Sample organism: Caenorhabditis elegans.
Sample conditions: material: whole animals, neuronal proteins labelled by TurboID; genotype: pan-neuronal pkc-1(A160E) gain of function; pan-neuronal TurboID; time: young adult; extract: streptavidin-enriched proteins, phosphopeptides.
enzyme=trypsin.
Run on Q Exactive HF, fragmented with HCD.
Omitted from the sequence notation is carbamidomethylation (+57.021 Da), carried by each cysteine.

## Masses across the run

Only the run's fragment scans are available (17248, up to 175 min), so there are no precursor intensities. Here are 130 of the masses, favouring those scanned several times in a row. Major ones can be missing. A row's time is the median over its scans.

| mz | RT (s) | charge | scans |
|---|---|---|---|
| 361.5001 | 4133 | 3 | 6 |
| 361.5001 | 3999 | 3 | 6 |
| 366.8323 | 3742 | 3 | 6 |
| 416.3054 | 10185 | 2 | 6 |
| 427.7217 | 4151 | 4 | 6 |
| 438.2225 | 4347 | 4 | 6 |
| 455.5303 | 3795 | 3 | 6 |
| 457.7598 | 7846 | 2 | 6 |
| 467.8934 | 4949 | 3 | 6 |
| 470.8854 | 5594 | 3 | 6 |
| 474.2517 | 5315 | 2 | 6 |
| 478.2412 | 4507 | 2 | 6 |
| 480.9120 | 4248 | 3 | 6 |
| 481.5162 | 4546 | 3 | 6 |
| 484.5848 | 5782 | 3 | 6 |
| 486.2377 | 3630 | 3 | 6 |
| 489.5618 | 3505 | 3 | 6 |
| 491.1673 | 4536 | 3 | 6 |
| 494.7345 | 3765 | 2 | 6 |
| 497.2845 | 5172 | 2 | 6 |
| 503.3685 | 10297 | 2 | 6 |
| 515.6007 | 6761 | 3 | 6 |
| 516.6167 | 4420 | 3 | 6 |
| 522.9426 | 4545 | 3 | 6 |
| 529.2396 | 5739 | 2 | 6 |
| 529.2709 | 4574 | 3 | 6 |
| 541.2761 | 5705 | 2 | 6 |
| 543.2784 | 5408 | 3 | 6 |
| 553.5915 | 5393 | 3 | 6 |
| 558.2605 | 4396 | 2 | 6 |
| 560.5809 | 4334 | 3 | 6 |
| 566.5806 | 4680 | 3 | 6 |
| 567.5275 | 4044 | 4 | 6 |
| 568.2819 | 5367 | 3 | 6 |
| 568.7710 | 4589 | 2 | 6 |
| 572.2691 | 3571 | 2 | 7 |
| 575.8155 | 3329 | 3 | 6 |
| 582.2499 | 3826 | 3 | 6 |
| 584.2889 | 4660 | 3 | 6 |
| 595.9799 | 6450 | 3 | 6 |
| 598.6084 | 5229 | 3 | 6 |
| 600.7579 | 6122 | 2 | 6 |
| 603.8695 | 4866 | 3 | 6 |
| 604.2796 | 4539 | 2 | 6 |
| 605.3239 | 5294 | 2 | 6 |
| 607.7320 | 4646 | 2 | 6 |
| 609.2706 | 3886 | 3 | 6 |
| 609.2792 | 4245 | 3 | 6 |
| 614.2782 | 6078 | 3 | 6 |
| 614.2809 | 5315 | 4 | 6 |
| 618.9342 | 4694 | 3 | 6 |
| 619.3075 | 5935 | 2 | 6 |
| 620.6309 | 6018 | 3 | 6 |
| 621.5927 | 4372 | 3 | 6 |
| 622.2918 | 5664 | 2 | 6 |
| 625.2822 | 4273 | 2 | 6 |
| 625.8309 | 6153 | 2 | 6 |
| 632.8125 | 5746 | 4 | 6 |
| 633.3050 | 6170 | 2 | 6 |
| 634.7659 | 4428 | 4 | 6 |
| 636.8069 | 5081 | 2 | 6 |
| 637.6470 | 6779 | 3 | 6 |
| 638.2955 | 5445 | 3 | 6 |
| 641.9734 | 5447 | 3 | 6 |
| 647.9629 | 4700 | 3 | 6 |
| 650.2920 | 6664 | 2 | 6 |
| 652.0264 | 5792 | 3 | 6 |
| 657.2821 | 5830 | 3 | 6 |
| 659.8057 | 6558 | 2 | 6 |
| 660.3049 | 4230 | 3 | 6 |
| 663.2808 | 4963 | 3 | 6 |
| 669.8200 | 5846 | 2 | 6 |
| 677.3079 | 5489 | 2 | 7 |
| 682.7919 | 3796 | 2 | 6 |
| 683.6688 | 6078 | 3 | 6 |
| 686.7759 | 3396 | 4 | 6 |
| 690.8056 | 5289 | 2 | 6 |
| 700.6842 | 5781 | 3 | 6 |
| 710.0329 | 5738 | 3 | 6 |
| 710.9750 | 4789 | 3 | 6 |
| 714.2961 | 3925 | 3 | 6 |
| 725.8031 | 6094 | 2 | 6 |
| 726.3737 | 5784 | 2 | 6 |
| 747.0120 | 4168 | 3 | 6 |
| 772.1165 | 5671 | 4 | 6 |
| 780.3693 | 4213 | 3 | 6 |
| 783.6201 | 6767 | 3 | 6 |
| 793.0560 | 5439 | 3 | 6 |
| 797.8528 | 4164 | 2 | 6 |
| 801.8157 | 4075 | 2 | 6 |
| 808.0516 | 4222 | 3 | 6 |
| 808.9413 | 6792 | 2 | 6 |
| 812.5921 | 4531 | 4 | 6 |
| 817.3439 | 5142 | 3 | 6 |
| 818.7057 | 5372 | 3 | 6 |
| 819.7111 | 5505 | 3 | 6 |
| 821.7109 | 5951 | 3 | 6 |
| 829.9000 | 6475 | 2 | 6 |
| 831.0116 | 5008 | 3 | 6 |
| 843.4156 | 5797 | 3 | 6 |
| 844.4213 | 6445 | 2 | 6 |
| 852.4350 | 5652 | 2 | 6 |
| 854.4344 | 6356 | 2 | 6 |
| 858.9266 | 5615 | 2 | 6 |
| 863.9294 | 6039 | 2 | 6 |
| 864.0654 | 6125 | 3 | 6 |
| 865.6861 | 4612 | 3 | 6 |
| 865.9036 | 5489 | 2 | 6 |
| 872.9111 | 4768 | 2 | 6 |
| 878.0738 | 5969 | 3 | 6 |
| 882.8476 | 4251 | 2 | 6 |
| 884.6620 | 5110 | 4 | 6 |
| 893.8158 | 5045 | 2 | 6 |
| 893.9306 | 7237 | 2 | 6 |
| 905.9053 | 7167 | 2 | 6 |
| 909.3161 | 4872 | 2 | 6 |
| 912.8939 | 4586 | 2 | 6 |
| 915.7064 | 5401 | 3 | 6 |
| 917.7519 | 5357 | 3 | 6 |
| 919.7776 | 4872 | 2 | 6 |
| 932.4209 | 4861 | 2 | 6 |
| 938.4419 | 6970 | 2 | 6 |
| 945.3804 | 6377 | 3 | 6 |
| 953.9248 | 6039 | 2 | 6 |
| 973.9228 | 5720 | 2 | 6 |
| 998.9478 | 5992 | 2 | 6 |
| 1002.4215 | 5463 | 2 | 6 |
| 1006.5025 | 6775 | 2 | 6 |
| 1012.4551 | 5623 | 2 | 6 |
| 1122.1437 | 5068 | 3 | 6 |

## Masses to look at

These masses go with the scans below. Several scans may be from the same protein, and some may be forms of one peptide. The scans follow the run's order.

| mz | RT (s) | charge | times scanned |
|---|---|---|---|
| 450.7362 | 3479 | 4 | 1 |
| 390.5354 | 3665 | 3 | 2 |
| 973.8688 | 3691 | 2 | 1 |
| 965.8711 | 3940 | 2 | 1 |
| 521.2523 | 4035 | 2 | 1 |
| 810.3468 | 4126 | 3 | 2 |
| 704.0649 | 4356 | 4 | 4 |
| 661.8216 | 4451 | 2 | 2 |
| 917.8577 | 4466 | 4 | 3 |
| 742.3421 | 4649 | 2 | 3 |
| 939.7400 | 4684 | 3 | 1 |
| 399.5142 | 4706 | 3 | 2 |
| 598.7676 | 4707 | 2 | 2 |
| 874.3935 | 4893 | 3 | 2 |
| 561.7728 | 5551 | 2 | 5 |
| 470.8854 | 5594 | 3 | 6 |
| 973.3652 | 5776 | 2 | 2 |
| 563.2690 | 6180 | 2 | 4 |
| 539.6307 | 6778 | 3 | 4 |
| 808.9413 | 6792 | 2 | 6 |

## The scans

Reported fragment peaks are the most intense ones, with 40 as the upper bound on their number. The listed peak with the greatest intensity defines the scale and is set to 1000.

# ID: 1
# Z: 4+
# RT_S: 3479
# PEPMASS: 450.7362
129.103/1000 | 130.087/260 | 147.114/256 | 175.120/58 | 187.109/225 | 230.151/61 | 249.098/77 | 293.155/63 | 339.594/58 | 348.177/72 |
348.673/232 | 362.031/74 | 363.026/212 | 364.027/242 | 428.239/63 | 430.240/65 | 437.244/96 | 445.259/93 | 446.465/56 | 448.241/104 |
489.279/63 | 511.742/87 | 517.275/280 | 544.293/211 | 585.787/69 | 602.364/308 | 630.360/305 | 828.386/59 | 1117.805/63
Fragment annotation: 147.11 is y1+; 448.24 is y4+; 293.16 is y5++; 828.39 is y7+; 585.79 is y10++; 430.24 is b4+; 517.28 is b5+; 630.36 is b6+; 437.24 is b8++; 544.29 is b10++; 129.10 is y1-H2O+; 130.09 is y1-NH3+; 230.15 is y2-H2O+; 348.18 is y6-H2O++; 348.67 is y6-NH3++; 428.24 is b8-H2O++; 489.28 is a5+; 602.36 is a6+
Likeliest peptide: TRATSIKDVDQHEATK (0.99)
Source protein: Small ribosomal subunit protein eS19 (rps-19, O18650)

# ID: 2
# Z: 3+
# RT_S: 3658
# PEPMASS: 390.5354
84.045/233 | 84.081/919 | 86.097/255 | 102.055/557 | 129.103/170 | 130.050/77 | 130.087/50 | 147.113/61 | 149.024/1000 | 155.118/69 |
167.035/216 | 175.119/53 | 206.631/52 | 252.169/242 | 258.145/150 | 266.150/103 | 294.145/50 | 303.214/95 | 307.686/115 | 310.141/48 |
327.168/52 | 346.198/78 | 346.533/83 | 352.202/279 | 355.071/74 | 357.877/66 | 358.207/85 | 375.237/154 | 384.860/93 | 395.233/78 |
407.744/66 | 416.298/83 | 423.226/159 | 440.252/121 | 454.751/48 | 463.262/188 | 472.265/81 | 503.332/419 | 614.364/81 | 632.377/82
Fragment annotation: 147.11 is y1+; 303.21 is y2+; 416.30 is y3+; 503.33 is y4+; 252.17 is y4++; 632.38 is y5+; 258.15 is b2+; 129.10 is y1-H2O+; 130.09 is y1-NH3+; 614.36 is y5-H2O+; 307.69 is y5-H2O++; 407.74 is y7-H3PO4++; 472.27 is y8-H3PO4++; 327.17 is b3-H3PO4+; 440.25 is b4-H3PO4+; 463.26 is b8-H3PO4++; 357.88 is precursor-H3PO4+++; 384.86 is precursor-NH3+++; 84.05 is imm. E-H2O; 84.08 is imm. K-NH3; 86.10 is imm. L/I; 102.06 is imm. E; 358.21 is precursor-H3PO4+++ isotope
Likeliest peptide: KES[Phospho]LESIRK (0.99)
Source protein: Suppressor of activated egl-4 protein 1 (saeg-1, Q20733)

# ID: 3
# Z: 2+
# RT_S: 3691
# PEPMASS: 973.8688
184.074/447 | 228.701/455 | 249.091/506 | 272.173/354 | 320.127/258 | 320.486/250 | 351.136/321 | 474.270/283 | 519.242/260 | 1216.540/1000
Fragment annotation: 272.17 is y2+; 474.27 is y4+; 1216.54 is y11+; 249.09 is b2+; 320.13 is b3+
Likeliest peptide: TM[Oxidation]AES[Phospho]DPENESADTTPR (0.90)
Source protein: Phosphoinositide phospholipase C (pll-1, Q8IA76)

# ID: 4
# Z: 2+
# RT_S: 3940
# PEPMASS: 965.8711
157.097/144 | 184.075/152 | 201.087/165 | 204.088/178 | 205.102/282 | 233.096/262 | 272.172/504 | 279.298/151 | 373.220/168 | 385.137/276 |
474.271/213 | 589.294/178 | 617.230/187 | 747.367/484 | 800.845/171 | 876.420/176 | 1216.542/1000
Relative to scan 3, this peptide measures about 16.00 Da lighter. Shared peaks include scan 3's y2+, y4+ and y11+. Shifted by that mass: that scan's b2+ to 233.10.
Fragment annotation: 272.17 is y2+; 373.22 is y3+; 474.27 is y4+; 589.29 is y5+; 747.37 is y7+; 876.42 is y8+; 1216.54 is y11+; 233.10 is b2+; 800.85 is y15-H3PO4++; 617.23 is b6-H3PO4+; 205.10 is a2+; 201.09 is AE internal
Likeliest peptide: TMAES[Phospho]DPENESADTTPR (0.98)
Source protein: Phosphoinositide phospholipase C (pll-1, Q8IA76)

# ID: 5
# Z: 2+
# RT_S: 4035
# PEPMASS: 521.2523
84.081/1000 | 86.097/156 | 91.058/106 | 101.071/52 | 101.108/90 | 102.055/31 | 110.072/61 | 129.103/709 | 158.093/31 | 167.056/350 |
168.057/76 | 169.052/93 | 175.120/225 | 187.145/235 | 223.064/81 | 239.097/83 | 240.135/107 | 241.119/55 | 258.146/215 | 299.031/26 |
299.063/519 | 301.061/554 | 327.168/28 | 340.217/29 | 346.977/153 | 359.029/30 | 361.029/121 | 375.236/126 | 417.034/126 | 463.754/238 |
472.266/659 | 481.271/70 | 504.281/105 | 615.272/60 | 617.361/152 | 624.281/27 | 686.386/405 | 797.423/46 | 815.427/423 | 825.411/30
Relative to scan 2, this peptide measures about 128.09 Da lighter. Shared peaks include scan 2's b2+. Moved by the same mass: scan 2's y2+ to 175.12 (y1+ here), y4+ to 375.24 (y3+ here), y5+ to 504.28 (y4+ here).
Fragment annotation: 175.12 is y1+; 375.24 is y3+; 504.28 is y4+; 617.36 is y5+; 258.15 is b2+; 158.09 is y1-NH3+; 686.39 is y6-H3PO4+; 815.43 is y7-H3PO4+; 240.14 is b2-H2O+; 241.12 is b2-NH3+; 327.17 is b3-H3PO4+; 101.11 is a1+; 472.27 is precursor-H3PO4++; 84.08 is imm. K-NH3; 86.10 is imm. L/I; 102.06 is imm. E
Likeliest peptide: KES[Phospho]LESIR (0.99)
Source protein: Suppressor of activated egl-4 protein 1 (saeg-1, Q20733)

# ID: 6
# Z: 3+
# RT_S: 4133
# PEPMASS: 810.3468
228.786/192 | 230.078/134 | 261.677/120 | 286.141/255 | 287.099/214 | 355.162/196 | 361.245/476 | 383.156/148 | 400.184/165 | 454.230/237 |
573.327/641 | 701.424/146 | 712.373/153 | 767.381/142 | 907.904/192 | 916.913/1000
Fragment annotation: 361.25 is y3+; 573.33 is y5+; 701.42 is y6+; 286.14 is b3+; 400.18 is b4+; 916.91 is y16-H3PO4++; 383.16 is b4-NH3+; 230.08 is DN internal; 287.10 is GDN internal
Likeliest peptide: LGDNVDS[Phospho]DEEDSEDKKPDTLK (0.65) / LGDNVDSDEEDS[Phospho]EDKKPDTLK (0.25)
Same sequence; the site is what is uncertain.
Source protein: DNA ligase IV (lig-4, Q95YE6)

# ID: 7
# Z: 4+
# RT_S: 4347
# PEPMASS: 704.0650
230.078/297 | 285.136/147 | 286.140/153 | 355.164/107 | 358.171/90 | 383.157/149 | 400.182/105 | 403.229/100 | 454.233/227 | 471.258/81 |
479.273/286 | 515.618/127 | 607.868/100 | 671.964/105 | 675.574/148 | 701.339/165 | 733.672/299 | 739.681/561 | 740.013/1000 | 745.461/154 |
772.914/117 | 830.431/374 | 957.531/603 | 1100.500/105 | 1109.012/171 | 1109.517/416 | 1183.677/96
Fragment annotation: 403.23 is y3+; 745.46 is y6+; 957.53 is y8+; 479.27 is y8++; 772.91 is y13++; 515.62 is y13+++; 830.43 is y14++; 1100.50 is y18++; 286.14 is b3+; 400.18 is b4+; 1109.01 is y19-H3PO4++; 383.16 is b4-NH3+; 1109.52 is y19-H3PO4++ isotope
Likeliest peptide: LGDNVDS[Phospho]DEEDSEDKKPDTLKVER (0.90)
Source protein: DNA ligase IV (lig-4, Q95YE6)

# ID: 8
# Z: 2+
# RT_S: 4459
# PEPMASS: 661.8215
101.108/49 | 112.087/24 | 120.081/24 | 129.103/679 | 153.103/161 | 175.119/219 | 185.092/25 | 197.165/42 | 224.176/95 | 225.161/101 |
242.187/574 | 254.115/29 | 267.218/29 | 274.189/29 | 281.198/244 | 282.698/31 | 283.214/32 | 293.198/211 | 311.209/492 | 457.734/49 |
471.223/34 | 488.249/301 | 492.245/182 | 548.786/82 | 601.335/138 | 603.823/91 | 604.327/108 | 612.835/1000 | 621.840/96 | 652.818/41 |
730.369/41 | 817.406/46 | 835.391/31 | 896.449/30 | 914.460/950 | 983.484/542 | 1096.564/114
Fragment annotation: 175.12 is y1+; 488.25 is y4+; 601.34 is y5+; 730.37 is y6+; 817.41 is y7+; 914.46 is y8+; 457.73 is y8++; 242.19 is b2+; 835.39 is b7+; 471.22 is y4-NH3+; 896.45 is y8-H2O+; 983.48 is y9-H3PO4+; 492.25 is y9-H3PO4++; 1096.56 is y10-H3PO4+; 548.79 is y10-H3PO4++; 224.18 is b2-H2O+; 225.16 is b2-NH3+; 311.21 is b3-H3PO4+; 101.11 is a1+; 612.84 is precursor-H3PO4++; 652.82 is precursor-H2O++; 185.09 is PS internal; 112.09 is imm. R-NH3
Likeliest peptide: KLS[Phospho]PSELPSER (0.99)
Source protein: C2 domain-containing protein (snt-4, P91493)

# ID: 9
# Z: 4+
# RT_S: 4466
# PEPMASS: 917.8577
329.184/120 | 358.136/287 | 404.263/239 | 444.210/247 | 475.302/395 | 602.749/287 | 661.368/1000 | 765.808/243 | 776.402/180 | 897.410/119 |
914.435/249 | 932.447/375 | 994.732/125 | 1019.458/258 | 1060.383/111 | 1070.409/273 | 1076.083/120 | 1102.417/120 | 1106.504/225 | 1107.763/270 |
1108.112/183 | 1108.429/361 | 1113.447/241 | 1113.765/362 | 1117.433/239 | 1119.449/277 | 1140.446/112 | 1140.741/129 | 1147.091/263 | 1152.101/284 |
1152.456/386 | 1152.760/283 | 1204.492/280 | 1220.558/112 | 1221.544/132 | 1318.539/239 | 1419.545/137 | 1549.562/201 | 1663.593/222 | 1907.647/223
Fragment annotation: 404.26 is y3+; 475.30 is y4+; 661.37 is y6+; 776.40 is y7+; 1204.49 is y11+; 602.75 is y11++; 1318.54 is y12+; 1152.10 is y29+++; 329.18 is b3+; 444.21 is b4+; 932.45 is y9-H3PO4+; 1106.50 is y11-H3PO4+; 1220.56 is y12-H3PO4+; 765.81 is y14-NH3++; 358.14 is NDQ internal
Likeliest peptide: TLNDQETFCHEEEEDEDQTNSSSS[Phospho]DGEATKR (0.60) / TLNDQETFCHEEEEDEDQTNSSS[Phospho]SDGEATKR (0.20) / TLNDQETFCHEEEEDEDQTNSS[Phospho]SSDGEATKR (0.05)
Same sequence; the site is what is uncertain.
Source protein: Cytosolic purine 5'-nucleotidase (ntfc-1, Q95X21)

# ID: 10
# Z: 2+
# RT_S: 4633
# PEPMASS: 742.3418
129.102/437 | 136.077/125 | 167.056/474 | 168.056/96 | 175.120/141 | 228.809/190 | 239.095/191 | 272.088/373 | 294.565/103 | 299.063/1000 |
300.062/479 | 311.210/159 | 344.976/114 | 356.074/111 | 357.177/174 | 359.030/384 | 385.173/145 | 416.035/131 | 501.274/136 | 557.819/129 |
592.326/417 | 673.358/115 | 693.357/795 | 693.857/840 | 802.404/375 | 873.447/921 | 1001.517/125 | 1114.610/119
Fragment annotation: 175.12 is y1+; 673.36 is y6+; 802.40 is y7+; 873.45 is y8+; 1001.52 is y9+; 501.27 is y9++; 1114.61 is y10+; 557.82 is y10++; 592.33 is y11-H3PO4++; 272.09 is b3-H3PO4+; 385.17 is b4-H3PO4+; 357.18 is b7-H3PO4++; 693.36 is precursor-H3PO4++; 693.86 is precursor-H3PO4++ isotope
Likeliest peptide: SDS[Phospho]LKAEEANALR (0.90) / S[Phospho]DSLKAEEANALR (0.05)
Same sequence; the site is what is uncertain.
Source protein: PH domain-containing protein (CELE_F42C5.9, Q20329)

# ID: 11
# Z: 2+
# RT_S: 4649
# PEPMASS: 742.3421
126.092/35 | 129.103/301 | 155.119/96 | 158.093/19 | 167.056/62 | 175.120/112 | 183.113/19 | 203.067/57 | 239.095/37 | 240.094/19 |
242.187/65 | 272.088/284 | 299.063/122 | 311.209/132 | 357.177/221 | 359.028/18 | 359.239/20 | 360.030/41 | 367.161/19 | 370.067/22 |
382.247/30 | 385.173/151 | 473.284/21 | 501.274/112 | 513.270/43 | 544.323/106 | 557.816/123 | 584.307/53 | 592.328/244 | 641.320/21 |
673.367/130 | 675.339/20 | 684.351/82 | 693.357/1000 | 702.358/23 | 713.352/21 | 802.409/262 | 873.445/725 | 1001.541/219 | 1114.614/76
The same precursor as scan 10 and at about the same time. Recurring here: that scan's y1+, y6+, y7+, y8+, y9++, y10+ and y10++.
Fragment annotation: 175.12 is y1+; 359.24 is y3+; 473.28 is y4+; 544.32 is y5+; 673.37 is y6+; 802.41 is y7+; 873.45 is y8+; 1001.54 is y9+; 501.27 is y9++; 1114.61 is y10+; 557.82 is y10++; 641.32 is y11++; 203.07 is b2+; 370.07 is b3+; 158.09 is y1-NH3+; 592.33 is y11-H3PO4++; 272.09 is b3-H3PO4+; 385.17 is b4-H3PO4+; 513.27 is b5-H3PO4+; 584.31 is b6-H3PO4+; 713.35 is b7-H3PO4+; 357.18 is b7-H3PO4++; 693.36 is precursor-H3PO4++; 242.19 is LK internal
Likeliest peptide: SDS[Phospho]LKAEEANALR (0.99)
Source protein: PH domain-containing protein (CELE_F42C5.9, Q20329)

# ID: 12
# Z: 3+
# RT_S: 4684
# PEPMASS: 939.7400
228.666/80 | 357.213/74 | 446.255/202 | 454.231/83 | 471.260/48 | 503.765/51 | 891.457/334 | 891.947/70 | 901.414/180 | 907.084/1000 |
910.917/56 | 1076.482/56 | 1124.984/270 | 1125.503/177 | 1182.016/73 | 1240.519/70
Fragment annotation: 446.26 is y8++; 503.77 is y9++; 357.21 is b3+; 471.26 is b4+; 910.92 is y17-H3PO4++; 1076.48 is y20-H3PO4++; 1124.98 is y21-H3PO4++; 1182.02 is y22-H3PO4++; 454.23 is b4-NH3+; 907.08 is precursor-H3PO4+++
Likeliest peptide: KLDNPDTDSGEVS[Phospho]EEDDSLASTTRR (0.45) / KLDNPDTDS[Phospho]GEVSEEDDSLASTTRR (0.40)
Same sequence; the site is what is uncertain.
Source protein: Phosphoinositide phospholipase C (pll-1, Q8IA76)

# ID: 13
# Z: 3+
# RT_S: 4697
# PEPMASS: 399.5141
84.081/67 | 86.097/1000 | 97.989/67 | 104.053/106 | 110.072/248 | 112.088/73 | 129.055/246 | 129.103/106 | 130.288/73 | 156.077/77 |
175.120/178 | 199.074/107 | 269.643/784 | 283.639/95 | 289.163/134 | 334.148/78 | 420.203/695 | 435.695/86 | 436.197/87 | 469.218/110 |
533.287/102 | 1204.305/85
Fragment annotation: 175.12 is y1+; 289.16 is y2+; 420.20 is y3+; 533.29 is y4+; 469.22 is b4-H3PO4+; 283.64 is b5-H3PO4++; 86.10 is imm. L/I; 104.05 is imm. M; 110.07 is imm. H; 112.09 is imm. R-NH3
Likeliest peptide: YHVS[Phospho]PLMNR (0.99)
Source protein: Rho GTPase-activating protein syd-1 (syd-1, Q86NH1)

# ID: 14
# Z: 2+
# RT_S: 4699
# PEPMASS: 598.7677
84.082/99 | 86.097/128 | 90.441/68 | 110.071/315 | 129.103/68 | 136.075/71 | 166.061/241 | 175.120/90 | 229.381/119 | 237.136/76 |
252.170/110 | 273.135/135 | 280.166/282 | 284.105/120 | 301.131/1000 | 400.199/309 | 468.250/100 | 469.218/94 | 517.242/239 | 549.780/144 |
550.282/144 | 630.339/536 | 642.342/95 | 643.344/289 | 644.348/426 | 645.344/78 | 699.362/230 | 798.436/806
Fragment annotation: 175.12 is y1+; 630.34 is y5+; 517.24 is y8++; 301.13 is b2+; 400.20 is b3+; 284.11 is b4++; 699.36 is y6-H3PO4+; 798.44 is y7-H3PO4+; 468.25 is y8-H3PO4++; 469.22 is b4-H3PO4+; 273.14 is a2+; 549.78 is precursor-H3PO4++; 237.14 is HV internal; 86.10 is imm. L/I; 110.07 is imm. H; 136.08 is imm. Y; 550.28 is precursor-H3PO4++ isotope
Likeliest peptide: YHVS[Phospho]PLMNR (0.99)
Source protein: Rho GTPase-activating protein syd-1 (syd-1, Q86NH1)

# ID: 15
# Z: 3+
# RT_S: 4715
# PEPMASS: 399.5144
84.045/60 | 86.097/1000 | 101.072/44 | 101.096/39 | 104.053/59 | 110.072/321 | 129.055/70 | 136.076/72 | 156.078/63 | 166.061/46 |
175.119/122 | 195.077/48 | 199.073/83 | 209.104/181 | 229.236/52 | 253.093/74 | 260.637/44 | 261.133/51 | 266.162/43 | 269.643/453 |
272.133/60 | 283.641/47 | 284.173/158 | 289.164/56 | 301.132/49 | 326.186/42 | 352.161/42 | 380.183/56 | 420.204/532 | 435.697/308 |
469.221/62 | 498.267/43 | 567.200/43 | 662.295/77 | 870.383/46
The same precursor as scan 13 and at about the same time. Recurring here: scan 13's y1+, y2+ and y3+.
Fragment annotation: 175.12 is y1+; 289.16 is y2+; 420.20 is y3+; 301.13 is b2+; 567.20 is b4+; 272.13 is y2-NH3+; 469.22 is b4-H3PO4+; 283.64 is b5-H3PO4++; 86.10 is imm. L/I; 104.05 is imm. M; 110.07 is imm. H; 136.08 is imm. Y
Likeliest peptide: YHVS[Phospho]PLMNR (0.99)
Source protein: Rho GTPase-activating protein syd-1 (syd-1, Q86NH1)

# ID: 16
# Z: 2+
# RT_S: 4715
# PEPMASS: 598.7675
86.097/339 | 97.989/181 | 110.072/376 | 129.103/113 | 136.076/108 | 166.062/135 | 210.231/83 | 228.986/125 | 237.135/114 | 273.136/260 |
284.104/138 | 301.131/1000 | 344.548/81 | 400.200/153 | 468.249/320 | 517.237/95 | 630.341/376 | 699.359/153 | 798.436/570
Same precursor as scan 14 and at about the same time. Shared peaks include scan 14's b2+, b3+, b4++, y5+ and y8++.
Fragment annotation: 630.34 is y5+; 517.24 is y8++; 301.13 is b2+; 400.20 is b3+; 284.10 is b4++; 699.36 is y6-H3PO4+; 798.44 is y7-H3PO4+; 468.25 is y8-H3PO4++; 273.14 is a2+; 237.14 is HV internal; 86.10 is imm. L/I; 110.07 is imm. H; 136.08 is imm. Y
Likeliest peptide: YHVS[Phospho]PLMNR (0.99)
Source protein: Rho GTPase-activating protein syd-1 (syd-1, Q86NH1)

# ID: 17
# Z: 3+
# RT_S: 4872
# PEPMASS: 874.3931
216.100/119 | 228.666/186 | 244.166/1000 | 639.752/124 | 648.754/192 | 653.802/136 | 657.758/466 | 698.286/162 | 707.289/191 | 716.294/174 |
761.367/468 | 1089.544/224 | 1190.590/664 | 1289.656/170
Fragment annotation: 244.17 is y2+; 761.37 is y7+; 1089.54 is y10+; 1190.59 is y11+; 1289.66 is y12+; 716.29 is b12++; 657.76 is b11-H2O++; 707.29 is b12-H2O++
Likeliest peptide: KRSMDEESS[Phospho]TTVTSQISDESVPK (0.15) / KRSMDEES[Phospho]STTVTSQISDESVPK (0.15) / KRS[Phospho]MDEESSTTVTSQISDESVPK (0.15) / KRSMDEESST[Phospho]TVTSQISDESVPK (0.05)
Same sequence; the site is what is uncertain.
Source protein: Poly(A) polymerase (pap-1, Q9U2P3), if the peptide is right

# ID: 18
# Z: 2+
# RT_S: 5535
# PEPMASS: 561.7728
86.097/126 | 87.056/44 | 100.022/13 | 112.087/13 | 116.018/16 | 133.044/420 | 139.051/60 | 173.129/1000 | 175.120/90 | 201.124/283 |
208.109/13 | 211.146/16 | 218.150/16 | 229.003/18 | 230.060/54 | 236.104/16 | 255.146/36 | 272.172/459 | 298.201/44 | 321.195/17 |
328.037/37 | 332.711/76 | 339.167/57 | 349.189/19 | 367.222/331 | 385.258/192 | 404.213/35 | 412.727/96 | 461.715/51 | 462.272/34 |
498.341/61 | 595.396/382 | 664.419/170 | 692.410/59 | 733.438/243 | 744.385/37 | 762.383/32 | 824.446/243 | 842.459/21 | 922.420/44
Fragment annotation: 175.12 is y1+; 272.17 is y2+; 385.26 is y3+; 498.34 is y4+; 595.40 is y5+; 298.20 is y5++; 922.42 is y7+; 461.72 is y7++; 201.12 is b2+; 255.15 is y2-NH3+; 664.42 is y6-H3PO4+; 744.39 is y6-H2O+; 332.71 is y6-H3PO4++; 824.45 is y7-H3PO4+; 412.73 is y7-H3PO4++; 173.13 is a2+; 211.15 is PI internal; 328.04 is CS[Phospho] internal; 86.10 is imm. L/I; 112.09 is imm. R-NH3; 133.04 is imm. C(cam)
Likeliest peptide: SLCS[Phospho]PILPR (0.99)
Source protein: Rho GTPase-activating protein syd-1 (syd-1, Q86NH1)

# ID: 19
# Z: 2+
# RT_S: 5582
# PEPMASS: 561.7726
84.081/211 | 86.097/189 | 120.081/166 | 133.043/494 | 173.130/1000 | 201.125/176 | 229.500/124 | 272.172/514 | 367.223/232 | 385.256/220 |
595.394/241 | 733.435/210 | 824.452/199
The same precursor as scan 18. Recurring here: that scan's b2+, y2+, y3+ and y5+.
Fragment annotation: 272.17 is y2+; 385.26 is y3+; 595.39 is y5+; 201.13 is b2+; 824.45 is y7-H3PO4+; 173.13 is a2+; 86.10 is imm. L/I; 133.04 is imm. C(cam)
Likeliest peptide: SLCS[Phospho]PILPR (0.99)
Source protein: Rho GTPase-activating protein syd-1 (syd-1, Q86NH1)

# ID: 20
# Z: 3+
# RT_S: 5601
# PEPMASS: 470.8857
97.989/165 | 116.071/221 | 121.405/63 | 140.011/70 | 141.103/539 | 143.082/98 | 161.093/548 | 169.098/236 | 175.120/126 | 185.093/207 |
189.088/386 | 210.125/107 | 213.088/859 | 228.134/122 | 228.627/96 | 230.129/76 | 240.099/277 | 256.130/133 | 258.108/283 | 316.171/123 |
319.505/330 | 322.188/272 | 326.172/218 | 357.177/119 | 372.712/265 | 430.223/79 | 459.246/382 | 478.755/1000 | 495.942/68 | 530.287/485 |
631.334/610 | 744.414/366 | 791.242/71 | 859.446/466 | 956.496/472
Fragment annotation: 175.12 is y1+; 322.19 is y2+; 459.25 is y3+; 230.13 is y3++; 530.29 is y4+; 631.33 is y5+; 316.17 is y5++; 744.41 is y6+; 372.71 is y6++; 859.45 is y7+; 430.22 is y7++; 956.50 is y8+; 478.76 is y8++; 189.09 is b2+; 258.11 is b3-H3PO4+; 357.18 is b4-H3PO4+; 161.09 is a2+; 185.09 is PD-CO internal; 213.09 is PD internal; 326.17 is PDL internal
Likeliest peptide: TSS[Phospho]VPDLTAHFR (0.60) / TS[Phospho]SVPDLTAHFR (0.30) / T[Phospho]SSVPDLTAHFR (0.10)
Same sequence; the site is what is uncertain.
Source protein: Uncharacterized protein (CELE_R13H4.2, A5Z2W3)

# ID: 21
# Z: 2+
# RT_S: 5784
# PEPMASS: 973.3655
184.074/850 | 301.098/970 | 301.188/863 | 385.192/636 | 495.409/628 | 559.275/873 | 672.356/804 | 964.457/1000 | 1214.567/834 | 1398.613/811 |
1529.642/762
Fragment annotation: 301.19 is y3+; 559.28 is y5+; 672.36 is y6+; 964.46 is y8+; 1214.57 is y10+; 1398.61 is y12-H3PO4+; 1529.64 is y13-H3PO4+; 301.10 is b3-H2O+
Likeliest peptide: ASCMS[Phospho]DSYYEIEEGPK (0.80) / ASCMSDS[Phospho]YYEIEEGPK (0.10)
Same sequence; the site is what is uncertain.
Source protein: Suppressor of activated egl-4 protein 1 (saeg-1, Q20733)

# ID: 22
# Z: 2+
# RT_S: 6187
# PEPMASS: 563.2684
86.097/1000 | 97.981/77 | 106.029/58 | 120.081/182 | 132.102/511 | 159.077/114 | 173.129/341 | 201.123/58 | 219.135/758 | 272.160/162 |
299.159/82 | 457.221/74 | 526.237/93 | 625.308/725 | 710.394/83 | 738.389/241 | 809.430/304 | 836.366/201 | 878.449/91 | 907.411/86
Fragment annotation: 132.10 is y1+; 219.14 is y2+; 457.22 is b4+; 836.37 is b7+; 907.41 is b8+; 201.12 is y2-H2O+; 272.16 is y3-H2O+; 526.24 is b5-H3PO4+; 625.31 is b6-H3PO4+; 738.39 is b7-H3PO4+; 809.43 is b8-H3PO4+; 159.08 is AS internal; 86.10 is imm. L/I
Likeliest peptide: NRADS[Phospho]VLASI (0.99)
Source protein: Dolichyl-diphosphooligosaccharide--protein glycosyltransferase subunit 1 (ribo-1, Q9GZH4)

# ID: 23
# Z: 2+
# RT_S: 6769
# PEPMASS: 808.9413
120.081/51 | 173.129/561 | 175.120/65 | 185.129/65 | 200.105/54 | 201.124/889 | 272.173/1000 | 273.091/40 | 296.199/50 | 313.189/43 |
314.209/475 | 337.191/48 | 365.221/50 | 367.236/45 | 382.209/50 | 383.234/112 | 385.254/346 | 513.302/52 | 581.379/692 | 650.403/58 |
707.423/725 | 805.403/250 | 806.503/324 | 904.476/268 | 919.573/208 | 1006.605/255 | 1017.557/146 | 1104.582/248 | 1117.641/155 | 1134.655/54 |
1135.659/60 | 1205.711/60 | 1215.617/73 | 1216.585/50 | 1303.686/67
Fragment annotation: 175.12 is y1+; 272.17 is y2+; 385.25 is y3+; 581.38 is y5+; 805.40 is y7+; 904.48 is y8+; 1017.56 is y9+; 1104.58 is y10+; 1303.69 is y12+; 201.12 is b2+; 314.21 is b3+; 513.30 is b5+; 650.40 is y6-H3PO4+; 707.42 is y7-H3PO4+; 806.50 is y8-H3PO4+; 919.57 is y9-H3PO4+; 1006.61 is y10-H3PO4+; 1205.71 is y12-H3PO4+; 296.20 is b3-H2O+; 367.24 is b4-H2O+; 1134.66 is b12-H3PO4+; 1215.62 is b12-NH3+; 173.13 is a2+; 185.13 is LA internal; 200.11 is AQ internal; 313.19 is LAQ internal; 1135.66 is b12-H3PO4+ isotope
Likeliest peptide: TVLAQSLVGS[Phospho]PVLPR (0.99)
Source protein: Rho GTPase-activating protein syd-1 (syd-1, Q86NH1)

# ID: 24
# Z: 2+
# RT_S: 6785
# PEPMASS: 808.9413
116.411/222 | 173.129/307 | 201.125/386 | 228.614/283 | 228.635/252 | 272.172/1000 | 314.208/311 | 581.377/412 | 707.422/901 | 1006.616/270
Same precursor as scan 23 and at about the same time. Shared peaks include that scan's b2+, b3+, y2+ and y5+.
Fragment annotation: 272.17 is y2+; 581.38 is y5+; 201.13 is b2+; 314.21 is b3+; 707.42 is y7-H3PO4+; 1006.62 is y10-H3PO4+; 173.13 is a2+
Likeliest peptide: TVLAQSLVGS[Phospho]PVLPR (0.90)
Source protein: Rho GTPase-activating protein syd-1 (syd-1, Q86NH1)

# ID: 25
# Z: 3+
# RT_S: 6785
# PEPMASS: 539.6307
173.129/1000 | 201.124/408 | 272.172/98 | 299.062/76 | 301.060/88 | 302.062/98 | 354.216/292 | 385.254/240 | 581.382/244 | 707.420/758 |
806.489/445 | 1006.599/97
Same neutral mass as scan 23, in a different charge state and at about the same time. Recurring here: scan 23's b2+, y2+, y3+ and y5+.
Fragment annotation: 272.17 is y2+; 385.25 is y3+; 581.38 is y5+; 201.12 is b2+; 707.42 is y7-H3PO4+; 354.22 is y7-H3PO4++; 806.49 is y8-H3PO4+; 1006.60 is y10-H3PO4+; 173.13 is a2+
Likeliest peptide: TVLAQSLVGS[Phospho]PVLPR (0.99)
Source protein: Rho GTPase-activating protein syd-1 (syd-1, Q86NH1)

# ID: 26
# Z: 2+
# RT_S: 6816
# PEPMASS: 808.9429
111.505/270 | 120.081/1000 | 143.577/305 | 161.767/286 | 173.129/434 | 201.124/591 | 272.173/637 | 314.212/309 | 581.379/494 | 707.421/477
The same neutral mass as scan 25, in a different charge state. Shared peaks include scan 25's b2+, y2+ and y5+.
Fragment annotation: 272.17 is y2+; 581.38 is y5+; 201.12 is b2+; 314.21 is b3+; 707.42 is y7-H3PO4+; 173.13 is a2+
Likeliest peptide: TVLAQSLVGS[Phospho]PVLPR (0.90)
Source protein: Rho GTPase-activating protein syd-1 (syd-1, Q86NH1)

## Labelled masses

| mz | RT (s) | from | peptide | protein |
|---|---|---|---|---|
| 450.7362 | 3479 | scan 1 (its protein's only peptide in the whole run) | TRATSIKDVDQHEATK | rps-19 (rests on one peptide) |
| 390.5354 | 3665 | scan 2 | KES[Phospho]LESIRK | saeg-1 |
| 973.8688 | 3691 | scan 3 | TM[Oxidation]AES[Phospho]DPENESADTTPR | pll-1 |
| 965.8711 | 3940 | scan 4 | TMAES[Phospho]DPENESADTTPR | pll-1 |
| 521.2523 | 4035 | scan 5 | KES[Phospho]LESIR | saeg-1 |
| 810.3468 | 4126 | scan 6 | LGDNVDS[Phospho]DEEDSEDKKPDTLK (site uncertain) | lig-4 |
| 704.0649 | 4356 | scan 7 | LGDNVDS[Phospho]DEEDSEDKKPDTLKVER | lig-4 |
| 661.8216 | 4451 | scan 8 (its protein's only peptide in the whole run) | KLS[Phospho]PSELPSER | snt-4 (rests on one peptide) |
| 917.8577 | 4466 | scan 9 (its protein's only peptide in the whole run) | TLNDQETFCHEEEEDEDQTNSSSS[Phospho]DGEATKR (site uncertain) | ntfc-1 (rests on one peptide) |
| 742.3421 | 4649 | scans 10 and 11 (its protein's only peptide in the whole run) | SDS[Phospho]LKAEEANALR | PH domain-containing protein (Q20329) (rests on one peptide) |
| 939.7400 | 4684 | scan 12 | KLDNPDTDSGEVS[Phospho]EEDDSLASTTRR (site uncertain) | pll-1 |
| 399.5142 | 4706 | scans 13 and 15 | YHVS[Phospho]PLMNR | syd-1 |
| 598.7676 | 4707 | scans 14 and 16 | YHVS[Phospho]PLMNR | syd-1 |
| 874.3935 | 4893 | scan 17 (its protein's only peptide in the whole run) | KRSMDEESS[Phospho]TTVTSQISDESVPK (only a guess) | pap-1, if the peptide is right (rests on one peptide) |
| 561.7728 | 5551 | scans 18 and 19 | SLCS[Phospho]PILPR | syd-1 |
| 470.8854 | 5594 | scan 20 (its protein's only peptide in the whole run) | TSS[Phospho]VPDLTAHFR (site uncertain) | Uncharacterized protein (A5Z2W3) (rests on one peptide) |
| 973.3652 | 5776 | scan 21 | ASCMS[Phospho]DSYYEIEEGPK (site uncertain) | saeg-1 |
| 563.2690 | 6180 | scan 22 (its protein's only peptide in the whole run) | NRADS[Phospho]VLASI | ribo-1 (rests on one peptide) |
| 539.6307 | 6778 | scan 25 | TVLAQSLVGS[Phospho]PVLPR | syd-1 |
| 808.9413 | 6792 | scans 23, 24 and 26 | TVLAQSLVGS[Phospho]PVLPR | syd-1 |

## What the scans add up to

- Scans 2, 5 and 21: 3 peptides of Suppressor of activated egl-4 protein 1 (saeg-1, Q20733). These scans cover residues 421-445 of its 900 residues.
- Scans 3, 4 and 12: 2 peptides of Phosphoinositide phospholipase C (pll-1, Q8IA76). These scans cover residues 2-18 and 510-534 of its 1068 residues.
- Scans 6 and 7: 2 peptides of DNA ligase IV (lig-4, Q95YE6). These scans cover residues 596-619 of its 741 residues.
- Scans 13, 14, 15, 16, 18, 19, 23, 24, 25 and 26: 3 peptides of Rho GTPase-activating protein syd-1 (syd-1, Q86NH1). These scans cover residues 416-424, 554-568 and 585-593 of its 987 residues.